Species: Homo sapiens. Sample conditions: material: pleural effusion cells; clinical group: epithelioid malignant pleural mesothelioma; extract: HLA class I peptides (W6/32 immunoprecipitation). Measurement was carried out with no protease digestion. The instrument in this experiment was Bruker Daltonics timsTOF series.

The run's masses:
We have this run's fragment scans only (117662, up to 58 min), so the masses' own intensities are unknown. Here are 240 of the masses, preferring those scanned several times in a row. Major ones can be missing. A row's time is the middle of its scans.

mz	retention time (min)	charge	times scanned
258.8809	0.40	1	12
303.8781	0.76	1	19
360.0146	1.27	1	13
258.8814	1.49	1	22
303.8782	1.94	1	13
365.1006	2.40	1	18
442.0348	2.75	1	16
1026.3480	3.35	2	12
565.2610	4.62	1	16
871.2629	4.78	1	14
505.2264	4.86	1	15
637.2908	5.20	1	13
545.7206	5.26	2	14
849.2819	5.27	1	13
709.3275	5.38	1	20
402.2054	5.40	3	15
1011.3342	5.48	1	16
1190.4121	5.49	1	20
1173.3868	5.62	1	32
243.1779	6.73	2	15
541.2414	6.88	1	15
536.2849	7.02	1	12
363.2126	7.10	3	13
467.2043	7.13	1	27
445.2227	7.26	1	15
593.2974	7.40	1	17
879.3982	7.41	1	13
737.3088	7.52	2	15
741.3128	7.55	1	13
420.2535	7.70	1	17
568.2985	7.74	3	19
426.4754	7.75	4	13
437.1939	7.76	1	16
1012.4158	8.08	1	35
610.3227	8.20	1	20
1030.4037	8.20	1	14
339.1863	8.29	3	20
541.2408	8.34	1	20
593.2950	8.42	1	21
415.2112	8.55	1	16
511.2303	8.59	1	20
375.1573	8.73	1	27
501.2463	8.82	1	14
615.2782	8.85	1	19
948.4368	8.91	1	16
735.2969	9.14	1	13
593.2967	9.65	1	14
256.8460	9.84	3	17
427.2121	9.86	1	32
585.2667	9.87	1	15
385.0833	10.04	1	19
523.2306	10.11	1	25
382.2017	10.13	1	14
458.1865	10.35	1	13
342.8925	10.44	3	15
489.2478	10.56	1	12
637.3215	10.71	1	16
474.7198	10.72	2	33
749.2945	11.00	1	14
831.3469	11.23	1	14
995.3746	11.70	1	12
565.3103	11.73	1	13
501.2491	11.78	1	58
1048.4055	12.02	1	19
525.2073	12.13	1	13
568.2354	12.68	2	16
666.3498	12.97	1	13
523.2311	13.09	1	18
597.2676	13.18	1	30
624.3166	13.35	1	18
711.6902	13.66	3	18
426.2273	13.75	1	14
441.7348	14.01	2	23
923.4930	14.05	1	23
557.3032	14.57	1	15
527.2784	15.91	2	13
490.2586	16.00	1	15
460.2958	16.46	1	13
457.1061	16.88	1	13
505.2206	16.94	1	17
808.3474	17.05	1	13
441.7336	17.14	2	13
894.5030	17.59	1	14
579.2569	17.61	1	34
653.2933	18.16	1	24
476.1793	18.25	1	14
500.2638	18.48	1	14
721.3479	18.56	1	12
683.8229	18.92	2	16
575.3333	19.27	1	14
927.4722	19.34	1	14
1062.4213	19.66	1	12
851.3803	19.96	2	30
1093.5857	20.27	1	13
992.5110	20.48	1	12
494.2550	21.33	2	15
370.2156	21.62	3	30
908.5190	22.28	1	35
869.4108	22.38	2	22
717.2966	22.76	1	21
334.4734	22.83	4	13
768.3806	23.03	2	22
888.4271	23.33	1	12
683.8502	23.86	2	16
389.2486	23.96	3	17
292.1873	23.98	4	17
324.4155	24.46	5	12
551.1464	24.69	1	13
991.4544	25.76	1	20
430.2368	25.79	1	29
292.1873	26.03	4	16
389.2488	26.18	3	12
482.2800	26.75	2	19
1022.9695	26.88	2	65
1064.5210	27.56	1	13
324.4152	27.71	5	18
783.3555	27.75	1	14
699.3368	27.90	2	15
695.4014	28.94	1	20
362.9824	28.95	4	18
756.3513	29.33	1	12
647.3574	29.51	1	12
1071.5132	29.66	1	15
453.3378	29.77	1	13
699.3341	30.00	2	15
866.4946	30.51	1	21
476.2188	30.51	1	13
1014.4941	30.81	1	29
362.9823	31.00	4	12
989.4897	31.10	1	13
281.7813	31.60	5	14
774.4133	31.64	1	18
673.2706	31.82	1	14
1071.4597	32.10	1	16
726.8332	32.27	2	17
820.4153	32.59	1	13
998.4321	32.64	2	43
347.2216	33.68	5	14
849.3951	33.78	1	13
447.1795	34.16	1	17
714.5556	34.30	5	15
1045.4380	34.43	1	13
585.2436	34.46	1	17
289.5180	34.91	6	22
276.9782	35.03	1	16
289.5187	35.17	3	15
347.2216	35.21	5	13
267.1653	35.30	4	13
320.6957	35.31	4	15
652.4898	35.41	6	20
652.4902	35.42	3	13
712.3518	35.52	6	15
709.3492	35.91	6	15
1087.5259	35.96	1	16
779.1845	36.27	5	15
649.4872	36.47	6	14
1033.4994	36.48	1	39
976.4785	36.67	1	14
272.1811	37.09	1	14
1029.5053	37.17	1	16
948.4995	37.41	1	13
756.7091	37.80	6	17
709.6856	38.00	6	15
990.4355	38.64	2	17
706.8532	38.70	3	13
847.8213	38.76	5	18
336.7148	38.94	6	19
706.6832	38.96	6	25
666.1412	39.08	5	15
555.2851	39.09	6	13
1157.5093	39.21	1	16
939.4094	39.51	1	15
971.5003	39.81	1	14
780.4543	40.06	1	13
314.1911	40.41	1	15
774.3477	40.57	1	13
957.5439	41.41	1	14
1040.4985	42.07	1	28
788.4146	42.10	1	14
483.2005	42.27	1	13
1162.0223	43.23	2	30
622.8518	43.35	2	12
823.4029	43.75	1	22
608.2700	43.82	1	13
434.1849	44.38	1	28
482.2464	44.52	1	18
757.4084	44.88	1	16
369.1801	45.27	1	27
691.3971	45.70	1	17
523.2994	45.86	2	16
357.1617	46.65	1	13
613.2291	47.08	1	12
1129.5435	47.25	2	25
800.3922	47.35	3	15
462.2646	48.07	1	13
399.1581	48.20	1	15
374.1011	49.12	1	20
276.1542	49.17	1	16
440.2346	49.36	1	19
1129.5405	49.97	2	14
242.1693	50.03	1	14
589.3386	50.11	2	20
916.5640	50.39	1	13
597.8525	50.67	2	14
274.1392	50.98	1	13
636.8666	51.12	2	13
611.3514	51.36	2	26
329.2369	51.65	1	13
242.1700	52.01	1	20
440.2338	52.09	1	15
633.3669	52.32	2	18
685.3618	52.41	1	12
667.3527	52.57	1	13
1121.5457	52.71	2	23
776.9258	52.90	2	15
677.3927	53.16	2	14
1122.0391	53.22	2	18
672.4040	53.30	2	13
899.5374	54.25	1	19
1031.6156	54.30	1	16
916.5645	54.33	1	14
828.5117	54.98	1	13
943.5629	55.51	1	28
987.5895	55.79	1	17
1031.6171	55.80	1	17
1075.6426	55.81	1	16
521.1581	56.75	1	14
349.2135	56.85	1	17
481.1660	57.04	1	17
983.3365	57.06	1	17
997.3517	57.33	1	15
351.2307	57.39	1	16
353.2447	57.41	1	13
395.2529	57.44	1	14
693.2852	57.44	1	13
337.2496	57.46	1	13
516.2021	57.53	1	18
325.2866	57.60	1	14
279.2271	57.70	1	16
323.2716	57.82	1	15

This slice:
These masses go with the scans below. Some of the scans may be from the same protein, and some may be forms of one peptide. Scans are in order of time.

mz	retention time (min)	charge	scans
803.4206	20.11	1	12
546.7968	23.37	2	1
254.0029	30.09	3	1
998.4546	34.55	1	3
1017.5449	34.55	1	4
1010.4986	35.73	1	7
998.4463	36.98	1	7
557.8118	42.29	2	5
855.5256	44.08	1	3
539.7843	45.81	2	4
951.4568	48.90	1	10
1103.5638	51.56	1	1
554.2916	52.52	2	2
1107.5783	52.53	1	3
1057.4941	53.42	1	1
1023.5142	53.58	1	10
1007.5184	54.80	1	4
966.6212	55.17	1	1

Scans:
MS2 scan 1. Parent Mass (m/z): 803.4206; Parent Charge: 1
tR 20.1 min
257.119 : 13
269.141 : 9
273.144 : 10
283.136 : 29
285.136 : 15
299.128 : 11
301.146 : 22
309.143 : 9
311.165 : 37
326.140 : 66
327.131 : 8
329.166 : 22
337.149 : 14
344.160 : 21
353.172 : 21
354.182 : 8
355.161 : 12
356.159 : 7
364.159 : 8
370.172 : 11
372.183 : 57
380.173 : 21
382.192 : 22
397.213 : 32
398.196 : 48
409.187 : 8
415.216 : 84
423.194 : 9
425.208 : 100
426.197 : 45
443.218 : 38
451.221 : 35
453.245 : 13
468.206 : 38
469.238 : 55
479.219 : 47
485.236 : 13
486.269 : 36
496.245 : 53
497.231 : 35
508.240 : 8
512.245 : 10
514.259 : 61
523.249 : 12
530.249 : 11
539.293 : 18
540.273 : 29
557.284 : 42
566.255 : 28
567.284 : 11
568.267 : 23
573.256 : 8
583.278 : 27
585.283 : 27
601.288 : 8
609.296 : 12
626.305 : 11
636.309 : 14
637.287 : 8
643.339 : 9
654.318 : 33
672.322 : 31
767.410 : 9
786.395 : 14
Candidates, best first:
1. AANSVAASL [90%]
2. SQQVAASL [5%]
Marked peaks (top candidate):
* 257.119 = b3
* 344.160 = b4
* 443.218 = b5
* 514.259 = b6
* 585.283 = b7
* 672.322 = b8
* 643.339 = y7-H2O
* 326.140 = b4-H2O
* 327.131 = b4-NH3
* 425.208 = b5-H2O
* 426.197 = b5-NH3
* 496.245 = b6-H2O
* 497.231 = b6-NH3
* 567.284 = b7-H2O
* 568.267 = b7-NH3
* 654.318 = b8-H2O
* 786.395 = precursor-NH3
* 283.136 = internal NSV-H2O
* 301.146 = internal NSV
* 372.183 = internal ANSV

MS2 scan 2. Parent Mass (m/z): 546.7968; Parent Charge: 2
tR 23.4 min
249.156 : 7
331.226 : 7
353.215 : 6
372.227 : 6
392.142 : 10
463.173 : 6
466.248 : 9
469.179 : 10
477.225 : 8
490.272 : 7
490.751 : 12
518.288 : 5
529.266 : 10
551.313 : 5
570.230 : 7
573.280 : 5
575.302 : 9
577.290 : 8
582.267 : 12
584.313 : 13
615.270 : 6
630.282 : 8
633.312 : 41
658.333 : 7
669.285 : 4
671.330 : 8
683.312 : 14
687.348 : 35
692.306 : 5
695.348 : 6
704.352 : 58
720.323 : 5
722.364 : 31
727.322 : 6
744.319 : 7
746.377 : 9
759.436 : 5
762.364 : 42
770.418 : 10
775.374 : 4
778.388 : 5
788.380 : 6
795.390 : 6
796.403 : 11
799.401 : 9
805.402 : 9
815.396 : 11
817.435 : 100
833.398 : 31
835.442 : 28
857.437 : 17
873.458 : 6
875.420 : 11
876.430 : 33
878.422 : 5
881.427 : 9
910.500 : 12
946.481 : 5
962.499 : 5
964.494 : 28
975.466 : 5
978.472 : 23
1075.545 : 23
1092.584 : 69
Candidates, best first:
1. KEIFEDAKL [99%]
Marked peaks:
* 331.226 = y3
* 575.302 = y5
* 722.364 = y6
* 835.442 = y7
* 964.494 = y8
* 518.288 = b4
* 762.364 = b6
* 833.398 = b7
* 704.352 = y6-H2O
* 817.435 = y7-H2O
* 946.481 = y8-H2O
* 353.215 = b3-H2O
* 815.396 = b7-H2O
* 805.402 = a7
* 1092.584 = precursor
* 392.142 = internal FED
* 463.173 = internal FEDA

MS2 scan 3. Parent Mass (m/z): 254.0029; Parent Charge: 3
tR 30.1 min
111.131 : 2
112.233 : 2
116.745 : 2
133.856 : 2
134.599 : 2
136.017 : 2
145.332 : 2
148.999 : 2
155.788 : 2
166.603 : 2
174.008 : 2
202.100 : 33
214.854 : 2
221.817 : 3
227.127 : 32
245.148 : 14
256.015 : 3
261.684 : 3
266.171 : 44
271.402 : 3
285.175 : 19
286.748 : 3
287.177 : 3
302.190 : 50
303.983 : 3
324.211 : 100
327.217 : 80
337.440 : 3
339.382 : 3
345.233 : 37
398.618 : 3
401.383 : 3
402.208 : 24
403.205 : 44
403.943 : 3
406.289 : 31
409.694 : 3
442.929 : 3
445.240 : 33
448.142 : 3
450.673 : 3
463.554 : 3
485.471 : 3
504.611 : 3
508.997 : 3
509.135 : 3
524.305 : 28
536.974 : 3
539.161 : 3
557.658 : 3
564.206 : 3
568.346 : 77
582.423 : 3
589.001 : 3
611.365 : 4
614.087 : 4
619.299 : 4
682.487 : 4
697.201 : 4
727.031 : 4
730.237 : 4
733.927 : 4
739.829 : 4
Candidates, best first: no confident match

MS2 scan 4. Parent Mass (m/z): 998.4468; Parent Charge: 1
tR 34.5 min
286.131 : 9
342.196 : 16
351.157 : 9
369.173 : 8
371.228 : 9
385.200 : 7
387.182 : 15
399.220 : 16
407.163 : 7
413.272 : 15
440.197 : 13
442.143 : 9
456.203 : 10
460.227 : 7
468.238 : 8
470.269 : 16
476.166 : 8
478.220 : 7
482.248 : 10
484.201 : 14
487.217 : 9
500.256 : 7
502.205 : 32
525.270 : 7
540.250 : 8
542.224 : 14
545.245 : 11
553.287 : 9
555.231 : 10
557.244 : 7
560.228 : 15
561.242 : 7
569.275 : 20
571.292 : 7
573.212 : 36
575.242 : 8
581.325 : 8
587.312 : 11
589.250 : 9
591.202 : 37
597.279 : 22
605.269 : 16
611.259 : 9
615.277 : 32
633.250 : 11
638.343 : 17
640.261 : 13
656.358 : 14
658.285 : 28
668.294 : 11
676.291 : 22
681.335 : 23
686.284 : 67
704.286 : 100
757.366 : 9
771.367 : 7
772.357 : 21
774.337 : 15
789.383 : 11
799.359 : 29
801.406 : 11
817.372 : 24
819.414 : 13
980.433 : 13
Candidates, best first:
1. AMDTDGLLY [99%]
Marked peaks:
* 681.335 = y6
* 591.202 = b6
* 704.286 = b7
* 817.372 = b8
* 573.212 = b6-H2O
* 686.284 = b7-H2O
* 799.359 = b8-H2O
* 676.291 = a7
* 789.383 = a8
* 980.433 = precursor-H2O
* 387.182 = internal TDGL
* 399.220 = internal DGLL

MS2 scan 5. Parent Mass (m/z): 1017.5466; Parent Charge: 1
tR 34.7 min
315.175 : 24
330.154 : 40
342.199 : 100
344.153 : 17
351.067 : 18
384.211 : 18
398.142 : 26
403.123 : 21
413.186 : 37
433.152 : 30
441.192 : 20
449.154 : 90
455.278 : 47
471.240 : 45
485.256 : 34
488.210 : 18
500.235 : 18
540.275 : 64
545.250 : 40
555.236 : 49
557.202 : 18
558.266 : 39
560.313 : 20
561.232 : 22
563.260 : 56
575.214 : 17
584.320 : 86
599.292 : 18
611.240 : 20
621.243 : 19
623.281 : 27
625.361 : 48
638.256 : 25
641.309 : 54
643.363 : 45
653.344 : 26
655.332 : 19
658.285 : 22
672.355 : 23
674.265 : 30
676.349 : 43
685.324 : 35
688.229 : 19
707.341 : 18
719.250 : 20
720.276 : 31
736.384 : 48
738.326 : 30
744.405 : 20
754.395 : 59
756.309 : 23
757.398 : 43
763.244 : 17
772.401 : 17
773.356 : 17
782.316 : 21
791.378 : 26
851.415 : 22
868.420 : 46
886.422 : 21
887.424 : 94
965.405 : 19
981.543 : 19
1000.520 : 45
Candidates, best first:
1. LEVIESTNL [99%]
Marked peaks:
* 563.260 = y5
* 676.349 = y6
* 342.199 = b3
* 455.278 = b4
* 584.320 = b5
* 772.401 = b7
* 545.250 = y5-H2O
* 757.398 = y7-H2O
* 887.424 = y8-NH3
* 653.344 = b6-H2O
* 754.395 = b7-H2O
* 868.420 = b8-H2O
* 744.405 = a7
* 1000.520 = precursor-NH3
* 471.240 = internal EVIE

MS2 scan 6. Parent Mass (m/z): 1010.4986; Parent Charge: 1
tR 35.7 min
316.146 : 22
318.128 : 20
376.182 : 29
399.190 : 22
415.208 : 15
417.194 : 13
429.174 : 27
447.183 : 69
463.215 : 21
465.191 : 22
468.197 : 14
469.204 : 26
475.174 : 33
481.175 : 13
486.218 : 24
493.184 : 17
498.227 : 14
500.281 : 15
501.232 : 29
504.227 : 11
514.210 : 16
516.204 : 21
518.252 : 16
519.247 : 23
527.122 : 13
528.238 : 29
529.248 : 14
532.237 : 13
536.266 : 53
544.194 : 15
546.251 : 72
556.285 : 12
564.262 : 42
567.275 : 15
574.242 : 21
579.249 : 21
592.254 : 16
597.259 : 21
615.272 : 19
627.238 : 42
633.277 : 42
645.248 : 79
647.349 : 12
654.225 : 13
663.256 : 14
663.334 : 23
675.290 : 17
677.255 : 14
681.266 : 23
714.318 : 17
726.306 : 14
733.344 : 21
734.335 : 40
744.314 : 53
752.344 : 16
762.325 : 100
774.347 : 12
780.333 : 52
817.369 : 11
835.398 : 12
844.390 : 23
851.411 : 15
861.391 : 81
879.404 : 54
Candidates, best first:
1. FESTVSEVL [99%]
Marked peaks:
* 647.349 = y6
* 465.191 = b4
* 564.262 = b5
* 780.333 = b7
* 879.404 = b8
* 447.183 = b4-H2O
* 546.251 = b5-H2O
* 633.277 = b6-H2O
* 762.325 = b7-H2O
* 861.391 = b8-H2O
* 536.266 = a5
* 752.344 = a7
* 851.411 = a8
* 316.146 = internal VSE
* 318.128 = internal EST
* 415.208 = internal VSEV
* 417.194 = internal ESTV

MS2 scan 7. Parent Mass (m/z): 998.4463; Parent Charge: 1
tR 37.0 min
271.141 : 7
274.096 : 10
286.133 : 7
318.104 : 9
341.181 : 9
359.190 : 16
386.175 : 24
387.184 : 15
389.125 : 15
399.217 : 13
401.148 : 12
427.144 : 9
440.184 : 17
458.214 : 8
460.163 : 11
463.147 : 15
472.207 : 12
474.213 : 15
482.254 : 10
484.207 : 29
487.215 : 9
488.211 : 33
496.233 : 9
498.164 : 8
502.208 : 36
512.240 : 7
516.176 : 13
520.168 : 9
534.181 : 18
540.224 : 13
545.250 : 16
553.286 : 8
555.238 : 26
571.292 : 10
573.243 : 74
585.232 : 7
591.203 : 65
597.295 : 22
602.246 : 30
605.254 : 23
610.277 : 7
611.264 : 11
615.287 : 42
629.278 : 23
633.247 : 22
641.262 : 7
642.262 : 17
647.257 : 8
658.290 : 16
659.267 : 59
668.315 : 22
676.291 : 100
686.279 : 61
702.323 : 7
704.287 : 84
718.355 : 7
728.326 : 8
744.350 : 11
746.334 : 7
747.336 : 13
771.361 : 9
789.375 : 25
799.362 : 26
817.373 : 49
Same precursor as scan 4, but 2 min later. Shared peaks include scan 4's b6, b7 and b8.
Candidates, best first:
1. AMDTDGLLY [99%]
Marked peaks:
* 534.181 = b5
* 591.203 = b6
* 704.287 = b7
* 817.373 = b8
* 401.148 = b4-H2O
* 516.176 = b5-H2O
* 686.279 = b7-H2O
* 799.362 = b8-H2O
* 676.291 = a7
* 789.375 = a8
* 274.096 = internal TDG
* 286.133 = internal DGL
* 387.184 = internal TDGL
* 389.125 = internal DTDG
* 399.217 = internal DGLL
* 463.147 = internal MDTD

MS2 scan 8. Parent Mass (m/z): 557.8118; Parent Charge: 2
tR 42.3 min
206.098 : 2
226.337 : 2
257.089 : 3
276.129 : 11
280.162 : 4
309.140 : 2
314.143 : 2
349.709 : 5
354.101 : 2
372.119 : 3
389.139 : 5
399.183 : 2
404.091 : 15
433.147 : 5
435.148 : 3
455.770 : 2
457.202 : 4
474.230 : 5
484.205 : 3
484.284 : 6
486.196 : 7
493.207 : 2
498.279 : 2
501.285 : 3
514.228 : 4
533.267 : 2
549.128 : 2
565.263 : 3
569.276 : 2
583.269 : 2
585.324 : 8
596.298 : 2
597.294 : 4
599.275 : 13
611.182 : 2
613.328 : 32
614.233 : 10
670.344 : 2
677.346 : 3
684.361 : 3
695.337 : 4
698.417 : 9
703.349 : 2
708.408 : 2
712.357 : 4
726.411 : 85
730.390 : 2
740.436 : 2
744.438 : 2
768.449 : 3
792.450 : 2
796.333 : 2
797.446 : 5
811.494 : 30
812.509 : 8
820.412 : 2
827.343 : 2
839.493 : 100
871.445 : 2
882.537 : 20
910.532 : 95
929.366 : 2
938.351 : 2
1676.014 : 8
Candidates, best first:
1. VLRDEIIAW [99%]
Marked peaks:
* 276.129 = y2
* 484.284 = b4
* 613.328 = b5
* 726.411 = b6
* 839.493 = b7
* 910.532 = b8
* 455.770 = b8²⁺
* 596.298 = b5-NH3
* 708.408 = b6-H2O
* 585.324 = a5
* 698.417 = a6
* 811.494 = a7
* 882.537 = a8
* 812.509 = a7 13C

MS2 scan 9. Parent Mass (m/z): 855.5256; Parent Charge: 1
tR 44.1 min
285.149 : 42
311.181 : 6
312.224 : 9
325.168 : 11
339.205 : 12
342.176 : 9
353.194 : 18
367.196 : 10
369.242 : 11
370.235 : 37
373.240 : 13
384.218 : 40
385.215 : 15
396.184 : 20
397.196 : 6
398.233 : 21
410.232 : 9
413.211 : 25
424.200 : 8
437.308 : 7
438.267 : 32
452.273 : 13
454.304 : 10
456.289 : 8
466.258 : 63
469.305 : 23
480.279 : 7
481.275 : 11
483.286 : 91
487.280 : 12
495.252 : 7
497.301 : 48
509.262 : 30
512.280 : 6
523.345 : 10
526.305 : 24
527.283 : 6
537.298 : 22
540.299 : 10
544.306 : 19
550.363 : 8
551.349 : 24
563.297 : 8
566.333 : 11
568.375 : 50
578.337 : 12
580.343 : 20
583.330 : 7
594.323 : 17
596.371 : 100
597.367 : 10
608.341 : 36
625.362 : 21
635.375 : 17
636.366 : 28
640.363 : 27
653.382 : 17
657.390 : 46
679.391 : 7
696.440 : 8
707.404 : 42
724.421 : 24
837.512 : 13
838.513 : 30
Candidates, best first:
1. VVIGNIGAL [99%]
Marked peaks:
* 373.240 = y4
* 487.280 = y5
* 544.306 = y6
* 657.390 = y7
* 312.224 = b3
* 369.242 = b4
* 483.286 = b5
* 596.371 = b6
* 653.382 = b7
* 724.421 = b8
* 527.283 = y6-NH3
* 640.363 = y7-NH3
* 466.258 = b5-NH3
* 635.375 = b7-H2O
* 636.366 = b7-NH3
* 707.404 = b8-NH3
* 568.375 = a6
* 696.440 = a8
* 837.512 = precursor-H2O
* 838.513 = precursor-NH3
* 285.149 = internal IGN
* 342.176 = internal GNIG
* 384.218 = internal VIGN
* 398.233 = internal IGNI
* 385.215 = internal VIGN 13C
* 597.367 = b6 13C

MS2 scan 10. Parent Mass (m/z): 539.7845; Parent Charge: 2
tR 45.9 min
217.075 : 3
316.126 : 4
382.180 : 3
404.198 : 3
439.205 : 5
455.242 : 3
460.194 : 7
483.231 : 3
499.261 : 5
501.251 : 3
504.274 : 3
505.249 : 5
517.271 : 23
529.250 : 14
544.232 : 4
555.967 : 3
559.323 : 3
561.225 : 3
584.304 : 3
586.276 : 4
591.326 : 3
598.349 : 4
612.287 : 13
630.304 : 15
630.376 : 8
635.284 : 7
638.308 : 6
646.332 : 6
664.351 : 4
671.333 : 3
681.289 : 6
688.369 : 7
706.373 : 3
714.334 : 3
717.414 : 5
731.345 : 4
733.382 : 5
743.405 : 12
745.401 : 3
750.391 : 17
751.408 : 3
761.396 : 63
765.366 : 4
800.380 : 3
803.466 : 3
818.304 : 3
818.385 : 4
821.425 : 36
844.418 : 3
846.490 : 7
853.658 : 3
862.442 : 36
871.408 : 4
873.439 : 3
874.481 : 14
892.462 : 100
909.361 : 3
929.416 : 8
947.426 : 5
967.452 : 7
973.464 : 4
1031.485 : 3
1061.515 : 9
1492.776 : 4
Candidates, best first:
1. SVAALRFEW [90%]
Marked peaks:
* 750.391 = y5
* 821.425 = y6
* 892.462 = y7
* 874.481 = b8
* 316.126 = y2-H2O
* 846.490 = a8

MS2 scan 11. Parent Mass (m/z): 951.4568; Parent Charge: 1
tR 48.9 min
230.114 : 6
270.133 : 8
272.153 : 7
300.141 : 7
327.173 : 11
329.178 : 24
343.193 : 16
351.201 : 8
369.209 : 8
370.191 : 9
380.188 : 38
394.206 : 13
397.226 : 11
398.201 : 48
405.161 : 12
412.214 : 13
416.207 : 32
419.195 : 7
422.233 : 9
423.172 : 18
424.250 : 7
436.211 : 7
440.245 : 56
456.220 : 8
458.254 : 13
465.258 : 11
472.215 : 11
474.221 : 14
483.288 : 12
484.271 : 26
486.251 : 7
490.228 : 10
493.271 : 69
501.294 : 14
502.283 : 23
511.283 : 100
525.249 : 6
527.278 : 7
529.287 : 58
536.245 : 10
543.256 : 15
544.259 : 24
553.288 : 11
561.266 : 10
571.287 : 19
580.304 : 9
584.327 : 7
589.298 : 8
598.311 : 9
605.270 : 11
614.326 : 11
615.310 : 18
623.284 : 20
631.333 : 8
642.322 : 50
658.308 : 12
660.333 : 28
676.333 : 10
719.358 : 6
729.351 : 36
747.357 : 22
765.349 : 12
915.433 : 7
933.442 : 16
Candidates, best first:
1. SVAASLMSW [99%]
Marked peaks:
* 423.172 = y3
* 536.245 = y4
* 623.284 = y5
* 765.349 = y7
* 329.178 = b4
* 416.207 = b5
* 529.287 = b6
* 660.333 = b7
* 747.357 = b8
* 605.270 = y5-H2O
* 398.201 = b5-H2O
* 511.283 = b6-H2O
* 642.322 = b7-H2O
* 729.351 = b8-H2O
* 501.294 = a6
* 719.358 = a8
* 933.442 = precursor-H2O
* 230.114 = internal AAS
* 272.153 = internal ASL
* 343.193 = internal AASL
* 419.195 = internal SLMS

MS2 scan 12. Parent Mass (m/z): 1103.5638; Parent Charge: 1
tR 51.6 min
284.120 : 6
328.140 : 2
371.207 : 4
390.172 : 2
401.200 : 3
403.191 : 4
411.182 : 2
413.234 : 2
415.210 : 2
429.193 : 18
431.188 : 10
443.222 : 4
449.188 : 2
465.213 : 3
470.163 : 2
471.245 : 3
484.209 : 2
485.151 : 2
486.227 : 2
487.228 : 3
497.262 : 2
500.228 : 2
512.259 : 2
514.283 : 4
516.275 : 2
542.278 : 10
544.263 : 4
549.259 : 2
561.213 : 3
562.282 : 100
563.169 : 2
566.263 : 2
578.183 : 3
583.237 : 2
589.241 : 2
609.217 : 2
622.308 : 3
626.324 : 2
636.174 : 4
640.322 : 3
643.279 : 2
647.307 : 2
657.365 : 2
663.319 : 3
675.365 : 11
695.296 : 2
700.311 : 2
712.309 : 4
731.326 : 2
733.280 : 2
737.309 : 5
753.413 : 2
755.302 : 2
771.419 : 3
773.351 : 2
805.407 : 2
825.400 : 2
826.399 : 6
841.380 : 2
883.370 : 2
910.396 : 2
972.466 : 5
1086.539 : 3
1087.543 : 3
Candidates, best first:
1. AEVEIPGEFL [90%]
Marked peaks:
* 562.282 = y5
* 675.365 = y6
* 429.193 = b4
* 542.278 = b5
* 825.400 = b8
* 972.466 = b9
* 657.365 = y6-H2O
* 401.200 = a4
* 514.283 = a5
* 1086.539 = precursor-NH3
* 284.120 = internal PGE
* 431.188 = internal PGEF
* 471.245 = internal EVEI
* 1087.543 = precursor-NH3 13C

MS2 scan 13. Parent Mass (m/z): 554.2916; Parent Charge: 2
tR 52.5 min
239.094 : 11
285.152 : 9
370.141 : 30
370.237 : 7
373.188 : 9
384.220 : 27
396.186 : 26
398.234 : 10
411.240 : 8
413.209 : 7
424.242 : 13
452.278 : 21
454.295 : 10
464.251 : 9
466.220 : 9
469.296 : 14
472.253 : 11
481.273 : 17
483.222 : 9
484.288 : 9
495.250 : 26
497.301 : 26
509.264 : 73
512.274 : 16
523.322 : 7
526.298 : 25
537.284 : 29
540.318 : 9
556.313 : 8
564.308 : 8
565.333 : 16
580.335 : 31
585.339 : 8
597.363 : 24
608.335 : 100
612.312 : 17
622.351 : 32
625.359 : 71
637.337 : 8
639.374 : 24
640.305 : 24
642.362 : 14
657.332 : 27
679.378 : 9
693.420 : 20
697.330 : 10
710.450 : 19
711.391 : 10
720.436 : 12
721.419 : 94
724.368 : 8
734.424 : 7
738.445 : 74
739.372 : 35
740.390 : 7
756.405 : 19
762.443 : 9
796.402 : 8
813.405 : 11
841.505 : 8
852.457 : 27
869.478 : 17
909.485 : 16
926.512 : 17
Candidates, best first:
1. VIGNIGALMGY [99%]
Marked peaks:
* 239.094 = y2
* 370.141 = y3
* 483.222 = y4
* 724.368 = y7
* 384.220 = b4
* 497.301 = b5
* 625.359 = b7
* 738.445 = b8
* 869.478 = b9
* 926.512 = b10
* 537.284 = b6-NH3
* 608.335 = b7-NH3
* 720.436 = b8-H2O
* 721.419 = b8-NH3
* 852.457 = b9-NH3
* 909.485 = b10-NH3
* 597.363 = a7
* 710.450 = a8
* 285.152 = internal IGN
* 373.188 = internal GALM
* 398.234 = internal IGNI

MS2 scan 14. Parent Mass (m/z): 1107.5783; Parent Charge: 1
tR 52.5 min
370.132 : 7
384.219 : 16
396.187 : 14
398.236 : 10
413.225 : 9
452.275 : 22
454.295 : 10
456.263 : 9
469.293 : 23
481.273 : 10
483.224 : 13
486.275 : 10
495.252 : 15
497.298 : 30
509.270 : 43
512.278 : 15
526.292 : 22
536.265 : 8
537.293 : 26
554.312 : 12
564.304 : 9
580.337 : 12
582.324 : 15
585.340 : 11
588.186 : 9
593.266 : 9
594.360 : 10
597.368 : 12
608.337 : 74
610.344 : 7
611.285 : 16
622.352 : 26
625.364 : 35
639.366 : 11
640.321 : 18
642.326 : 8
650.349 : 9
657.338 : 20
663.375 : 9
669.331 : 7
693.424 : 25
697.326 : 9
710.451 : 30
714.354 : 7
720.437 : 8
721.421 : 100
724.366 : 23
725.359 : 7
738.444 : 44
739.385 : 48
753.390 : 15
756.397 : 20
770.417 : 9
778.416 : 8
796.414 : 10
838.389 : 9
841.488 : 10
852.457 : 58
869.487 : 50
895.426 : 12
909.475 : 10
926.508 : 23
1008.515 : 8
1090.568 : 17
Same neutral mass as scan 13, at another charge and at about the same time. The peaks in common include scan 13's b5, b7, b8, b9, b10, y3, y4 and y7.
Candidates, best first:
1. VIGNIGALMGY [99%]
Marked peaks:
* 370.132 = y3
* 483.224 = y4
* 611.285 = y6
* 724.366 = y7
* 838.389 = y8
* 895.426 = y9
* 1008.515 = y10
* 384.219 = b4
* 497.298 = b5
* 554.312 = b6
* 625.364 = b7
* 738.444 = b8
* 869.487 = b9
* 926.508 = b10
* 537.293 = b6-NH3
* 608.337 = b7-NH3
* 720.437 = b8-H2O
* 721.421 = b8-NH3
* 852.457 = b9-NH3
* 909.475 = b10-NH3
* 597.368 = a7
* 710.451 = a8
* 841.488 = a9
* 1090.568 = precursor-NH3
* 398.236 = internal IGNI
* 725.359 = y7 13C

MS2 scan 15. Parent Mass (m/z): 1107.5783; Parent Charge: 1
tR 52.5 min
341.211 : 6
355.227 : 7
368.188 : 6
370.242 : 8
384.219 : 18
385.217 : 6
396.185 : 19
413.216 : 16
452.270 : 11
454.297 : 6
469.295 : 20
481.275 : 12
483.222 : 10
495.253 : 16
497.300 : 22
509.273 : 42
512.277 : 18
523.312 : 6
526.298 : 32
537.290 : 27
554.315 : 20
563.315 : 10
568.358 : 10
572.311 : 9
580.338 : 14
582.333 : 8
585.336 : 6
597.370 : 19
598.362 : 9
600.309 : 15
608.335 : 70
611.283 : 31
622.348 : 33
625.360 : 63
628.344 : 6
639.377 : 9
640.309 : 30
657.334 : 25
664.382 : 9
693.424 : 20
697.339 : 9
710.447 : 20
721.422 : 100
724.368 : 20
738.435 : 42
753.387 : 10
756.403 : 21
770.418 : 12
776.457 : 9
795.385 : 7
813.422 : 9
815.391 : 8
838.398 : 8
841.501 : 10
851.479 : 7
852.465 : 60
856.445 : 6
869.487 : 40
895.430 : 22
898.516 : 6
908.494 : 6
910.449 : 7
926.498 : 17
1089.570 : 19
Same precursor as scan 14 and at about the same time. Recurring here: that scan's b8, b9, b10, y4, y6, y7, y8 and y9.
Candidates, best first:
1. VIGNIGALMGY [99%]
Marked peaks:
* 483.222 = y4
* 611.283 = y6
* 724.368 = y7
* 838.398 = y8
* 895.430 = y9
* 384.219 = b4
* 497.300 = b5
* 554.315 = b6
* 625.360 = b7
* 738.435 = b8
* 869.487 = b9
* 926.498 = b10
* 537.290 = b6-NH3
* 608.335 = b7-NH3
* 721.422 = b8-NH3
* 851.479 = b9-H2O
* 852.465 = b9-NH3
* 908.494 = b10-H2O
* 597.370 = a7
* 710.447 = a8
* 898.516 = a10
* 1089.570 = precursor-H2O
* 355.227 = internal IGAL
* 385.217 = b4 13C

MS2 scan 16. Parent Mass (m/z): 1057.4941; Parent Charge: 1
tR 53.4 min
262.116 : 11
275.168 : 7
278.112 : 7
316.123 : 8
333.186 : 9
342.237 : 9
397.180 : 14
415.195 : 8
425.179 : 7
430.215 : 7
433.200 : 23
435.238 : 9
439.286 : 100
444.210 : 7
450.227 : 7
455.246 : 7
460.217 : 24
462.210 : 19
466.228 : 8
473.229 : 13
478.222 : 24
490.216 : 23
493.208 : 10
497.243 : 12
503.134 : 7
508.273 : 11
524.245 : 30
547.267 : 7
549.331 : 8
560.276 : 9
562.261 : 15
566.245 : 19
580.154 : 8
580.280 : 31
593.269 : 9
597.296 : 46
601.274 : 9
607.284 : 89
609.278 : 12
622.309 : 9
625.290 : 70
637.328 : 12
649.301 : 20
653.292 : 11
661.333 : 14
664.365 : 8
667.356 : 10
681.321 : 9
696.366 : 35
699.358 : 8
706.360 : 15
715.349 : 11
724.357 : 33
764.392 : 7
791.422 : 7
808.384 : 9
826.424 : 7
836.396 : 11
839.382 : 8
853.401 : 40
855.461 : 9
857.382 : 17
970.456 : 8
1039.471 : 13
Candidates, best first:
1. SLYGGFVEW [99%]
Marked peaks:
* 433.200 = y3
* 580.280 = y4
* 857.382 = y7
* 970.456 = y8
* 478.222 = b5
* 625.290 = b6
* 724.357 = b7
* 853.401 = b8
* 316.123 = y2-H2O
* 415.195 = y3-H2O
* 562.261 = y4-H2O
* 460.217 = b5-H2O
* 607.284 = b6-H2O
* 706.360 = b7-H2O
* 450.227 = a5
* 597.296 = a6
* 696.366 = a7
* 1039.471 = precursor-H2O
* 262.116 = internal GGF
* 278.112 = internal YGG
* 425.179 = internal YGGF

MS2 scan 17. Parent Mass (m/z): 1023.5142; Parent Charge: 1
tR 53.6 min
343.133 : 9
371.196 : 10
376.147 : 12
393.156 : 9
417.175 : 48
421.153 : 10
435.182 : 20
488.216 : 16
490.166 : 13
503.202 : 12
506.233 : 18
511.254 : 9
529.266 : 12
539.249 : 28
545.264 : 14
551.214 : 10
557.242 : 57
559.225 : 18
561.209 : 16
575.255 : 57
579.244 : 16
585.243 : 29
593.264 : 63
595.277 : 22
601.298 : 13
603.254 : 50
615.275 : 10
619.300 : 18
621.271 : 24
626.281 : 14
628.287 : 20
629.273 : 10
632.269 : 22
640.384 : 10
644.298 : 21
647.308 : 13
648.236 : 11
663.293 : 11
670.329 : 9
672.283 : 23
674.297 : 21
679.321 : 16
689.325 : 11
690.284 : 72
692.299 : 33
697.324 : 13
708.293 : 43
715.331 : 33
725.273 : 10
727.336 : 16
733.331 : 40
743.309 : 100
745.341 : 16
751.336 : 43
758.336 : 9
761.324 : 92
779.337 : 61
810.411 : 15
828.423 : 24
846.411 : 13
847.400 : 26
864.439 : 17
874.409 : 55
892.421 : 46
Candidates, best first:
1. SLM(ox)SWSAIL [99%]
Marked peaks:
* 435.182 = b4
* 621.271 = b5
* 708.293 = b6
* 779.337 = b7
* 892.421 = b8
* 371.196 = b4-CH4SO
* 417.175 = b4-H2O
* 603.254 = b5-H2O
* 644.298 = b6-CH4SO
* 690.284 = b6-H2O
* 715.331 = b7-CH4SO
* 761.324 = b7-H2O
* 828.423 = b8-CH4SO
* 874.409 = b8-H2O
* 751.336 = a7
* 421.153 = internal M(ox)SW

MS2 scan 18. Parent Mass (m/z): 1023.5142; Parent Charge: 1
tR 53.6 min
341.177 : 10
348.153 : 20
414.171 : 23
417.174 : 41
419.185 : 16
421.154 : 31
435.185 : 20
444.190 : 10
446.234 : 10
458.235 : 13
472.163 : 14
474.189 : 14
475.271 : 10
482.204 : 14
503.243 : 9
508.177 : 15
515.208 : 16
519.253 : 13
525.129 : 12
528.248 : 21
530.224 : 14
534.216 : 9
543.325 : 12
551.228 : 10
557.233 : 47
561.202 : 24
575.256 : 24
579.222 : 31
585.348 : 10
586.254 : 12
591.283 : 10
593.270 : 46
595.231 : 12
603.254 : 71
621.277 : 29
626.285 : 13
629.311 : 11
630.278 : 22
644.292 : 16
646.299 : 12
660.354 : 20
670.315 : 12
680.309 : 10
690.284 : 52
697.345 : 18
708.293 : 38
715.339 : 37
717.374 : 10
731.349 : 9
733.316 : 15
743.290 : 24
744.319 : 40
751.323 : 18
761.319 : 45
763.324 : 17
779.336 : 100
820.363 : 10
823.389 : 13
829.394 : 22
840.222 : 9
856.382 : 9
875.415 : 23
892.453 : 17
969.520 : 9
Same precursor as scan 17 and at about the same time. The peaks in common include scan 17's b4, b5, b6 and b7.
Candidates, best first:
1. SLM(ox)SWSAIL [99%]
Marked peaks:
* 823.389 = y7
* 348.153 = b3
* 435.185 = b4
* 621.277 = b5
* 708.293 = b6
* 779.336 = b7
* 417.174 = b4-H2O
* 603.254 = b5-H2O
* 644.292 = b6-CH4SO
* 690.284 = b6-H2O
* 715.339 = b7-CH4SO
* 761.319 = b7-H2O
* 593.270 = a5
* 421.154 = internal M(ox)SW
* 458.235 = internal WSAI
* 508.177 = internal M(ox)SWS

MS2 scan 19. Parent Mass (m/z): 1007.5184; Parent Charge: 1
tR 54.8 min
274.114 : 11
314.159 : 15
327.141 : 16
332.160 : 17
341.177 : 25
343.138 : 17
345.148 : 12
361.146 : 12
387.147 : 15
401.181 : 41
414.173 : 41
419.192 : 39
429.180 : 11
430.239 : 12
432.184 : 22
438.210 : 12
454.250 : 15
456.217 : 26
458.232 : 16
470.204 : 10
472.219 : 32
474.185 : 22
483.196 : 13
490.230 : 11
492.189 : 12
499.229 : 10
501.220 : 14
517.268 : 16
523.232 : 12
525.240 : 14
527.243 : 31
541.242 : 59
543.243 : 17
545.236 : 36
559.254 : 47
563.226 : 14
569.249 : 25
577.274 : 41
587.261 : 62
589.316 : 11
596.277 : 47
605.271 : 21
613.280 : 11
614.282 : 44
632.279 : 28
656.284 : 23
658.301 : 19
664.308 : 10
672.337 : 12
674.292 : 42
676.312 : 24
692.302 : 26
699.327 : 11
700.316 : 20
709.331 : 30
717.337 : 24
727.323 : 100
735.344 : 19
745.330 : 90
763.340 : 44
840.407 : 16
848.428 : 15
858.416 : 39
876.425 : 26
Compared with scan 17, this peptide measures about 16.00 Da lighter. Moved by the same mass: scan 17's b4 to 419.192, b5 to 605.271, b6 to 692.302, b7 to 763.340, b8 to 876.425.
Candidates, best first:
1. SLMSWSAIL [99%]
Marked peaks:
* 332.160 = b3
* 419.192 = b4
* 605.271 = b5
* 692.302 = b6
* 763.340 = b7
* 876.425 = b8
* 401.181 = b4-H2O
* 587.261 = b5-H2O
* 674.292 = b6-H2O
* 745.330 = b7-H2O
* 858.416 = b8-H2O
* 577.274 = a5
* 664.308 = a6
* 735.344 = a7
* 848.428 = a8
* 327.141 = internal WSA-H2O
* 343.138 = internal SWS-H2O
* 345.148 = internal WSA
* 361.146 = internal SWS
* 432.184 = internal SWSA
* 458.232 = internal WSAI
* 492.189 = internal MSWS

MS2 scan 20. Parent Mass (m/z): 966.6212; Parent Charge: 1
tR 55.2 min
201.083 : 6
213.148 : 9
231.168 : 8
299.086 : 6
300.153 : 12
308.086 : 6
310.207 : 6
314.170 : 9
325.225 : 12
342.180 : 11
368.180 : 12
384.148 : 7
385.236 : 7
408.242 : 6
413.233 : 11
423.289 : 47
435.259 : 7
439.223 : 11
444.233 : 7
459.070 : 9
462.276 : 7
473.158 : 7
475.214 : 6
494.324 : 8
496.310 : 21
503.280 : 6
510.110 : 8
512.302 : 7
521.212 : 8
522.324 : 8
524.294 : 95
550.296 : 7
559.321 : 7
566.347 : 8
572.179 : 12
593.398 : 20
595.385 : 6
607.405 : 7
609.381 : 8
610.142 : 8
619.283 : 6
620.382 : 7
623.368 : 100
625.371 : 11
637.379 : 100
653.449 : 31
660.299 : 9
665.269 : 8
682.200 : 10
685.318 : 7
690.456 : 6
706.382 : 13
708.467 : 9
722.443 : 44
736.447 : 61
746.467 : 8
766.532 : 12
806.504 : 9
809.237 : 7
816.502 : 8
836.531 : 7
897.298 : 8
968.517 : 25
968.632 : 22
Candidates, best first:
1. AELPIIVVL [99%]
Marked peaks:
* 231.168 = y2
* 653.449 = y6
* 766.532 = y7
* 201.083 = b2
* 314.170 = b3
* 524.294 = b5
* 637.379 = b6
* 736.447 = b7
* 496.310 = a5
* 609.381 = a6
* 423.289 = internal PIIV

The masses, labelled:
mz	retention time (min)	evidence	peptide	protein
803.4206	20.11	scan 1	AANSVAASL	IFI6
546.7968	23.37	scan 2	KEIFEDAKL	COLEC12
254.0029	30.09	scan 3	not assigned	-
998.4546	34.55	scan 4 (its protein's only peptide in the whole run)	AMDTDGLLY	FGF1 (rests on one peptide)
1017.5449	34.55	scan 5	LEVIESTNL	TRRAP
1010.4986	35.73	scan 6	FESTVSEVL	CAMSAP2
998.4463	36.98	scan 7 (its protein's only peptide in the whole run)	AMDTDGLLY	FGF1 (rests on one peptide)
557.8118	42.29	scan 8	VLRDEIIAW	TRRAP
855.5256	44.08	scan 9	VVIGNIGAL	IFI6
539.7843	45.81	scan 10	SVAALRFEW	SLX1A
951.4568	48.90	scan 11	SVAASLMSW	IFI6
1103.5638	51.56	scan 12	AEVEIPGEFL	TRRAP
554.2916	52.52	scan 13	VIGNIGALMGY	IFI6
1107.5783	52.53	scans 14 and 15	VIGNIGALMGY	IFI6
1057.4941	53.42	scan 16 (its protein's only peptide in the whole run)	SLYGGFVEW	MVD (rests on one peptide)
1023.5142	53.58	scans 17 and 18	SLM(ox)SWSAIL	IFI6
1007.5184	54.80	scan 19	SLMSWSAIL	IFI6
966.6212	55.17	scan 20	AELPIIVVL	TRRAP

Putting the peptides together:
- Scans 1, 9, 11, 13, 14, 15, 17, 18 and 19: 5 peptides of Interferon alpha-inducible protein 6 (IFI6, P09912). These scans cover residues 67-82 and 106-117 of its 130 residues.
- Scans 5, 8, 12 and 20: 4 peptides of Transformation/transcription domain-associated protein (TRRAP, Q9Y4A5). These scans cover residues 226-234, 3102-3110, 3476-3485 and 3773-3781 of its 3859 residues.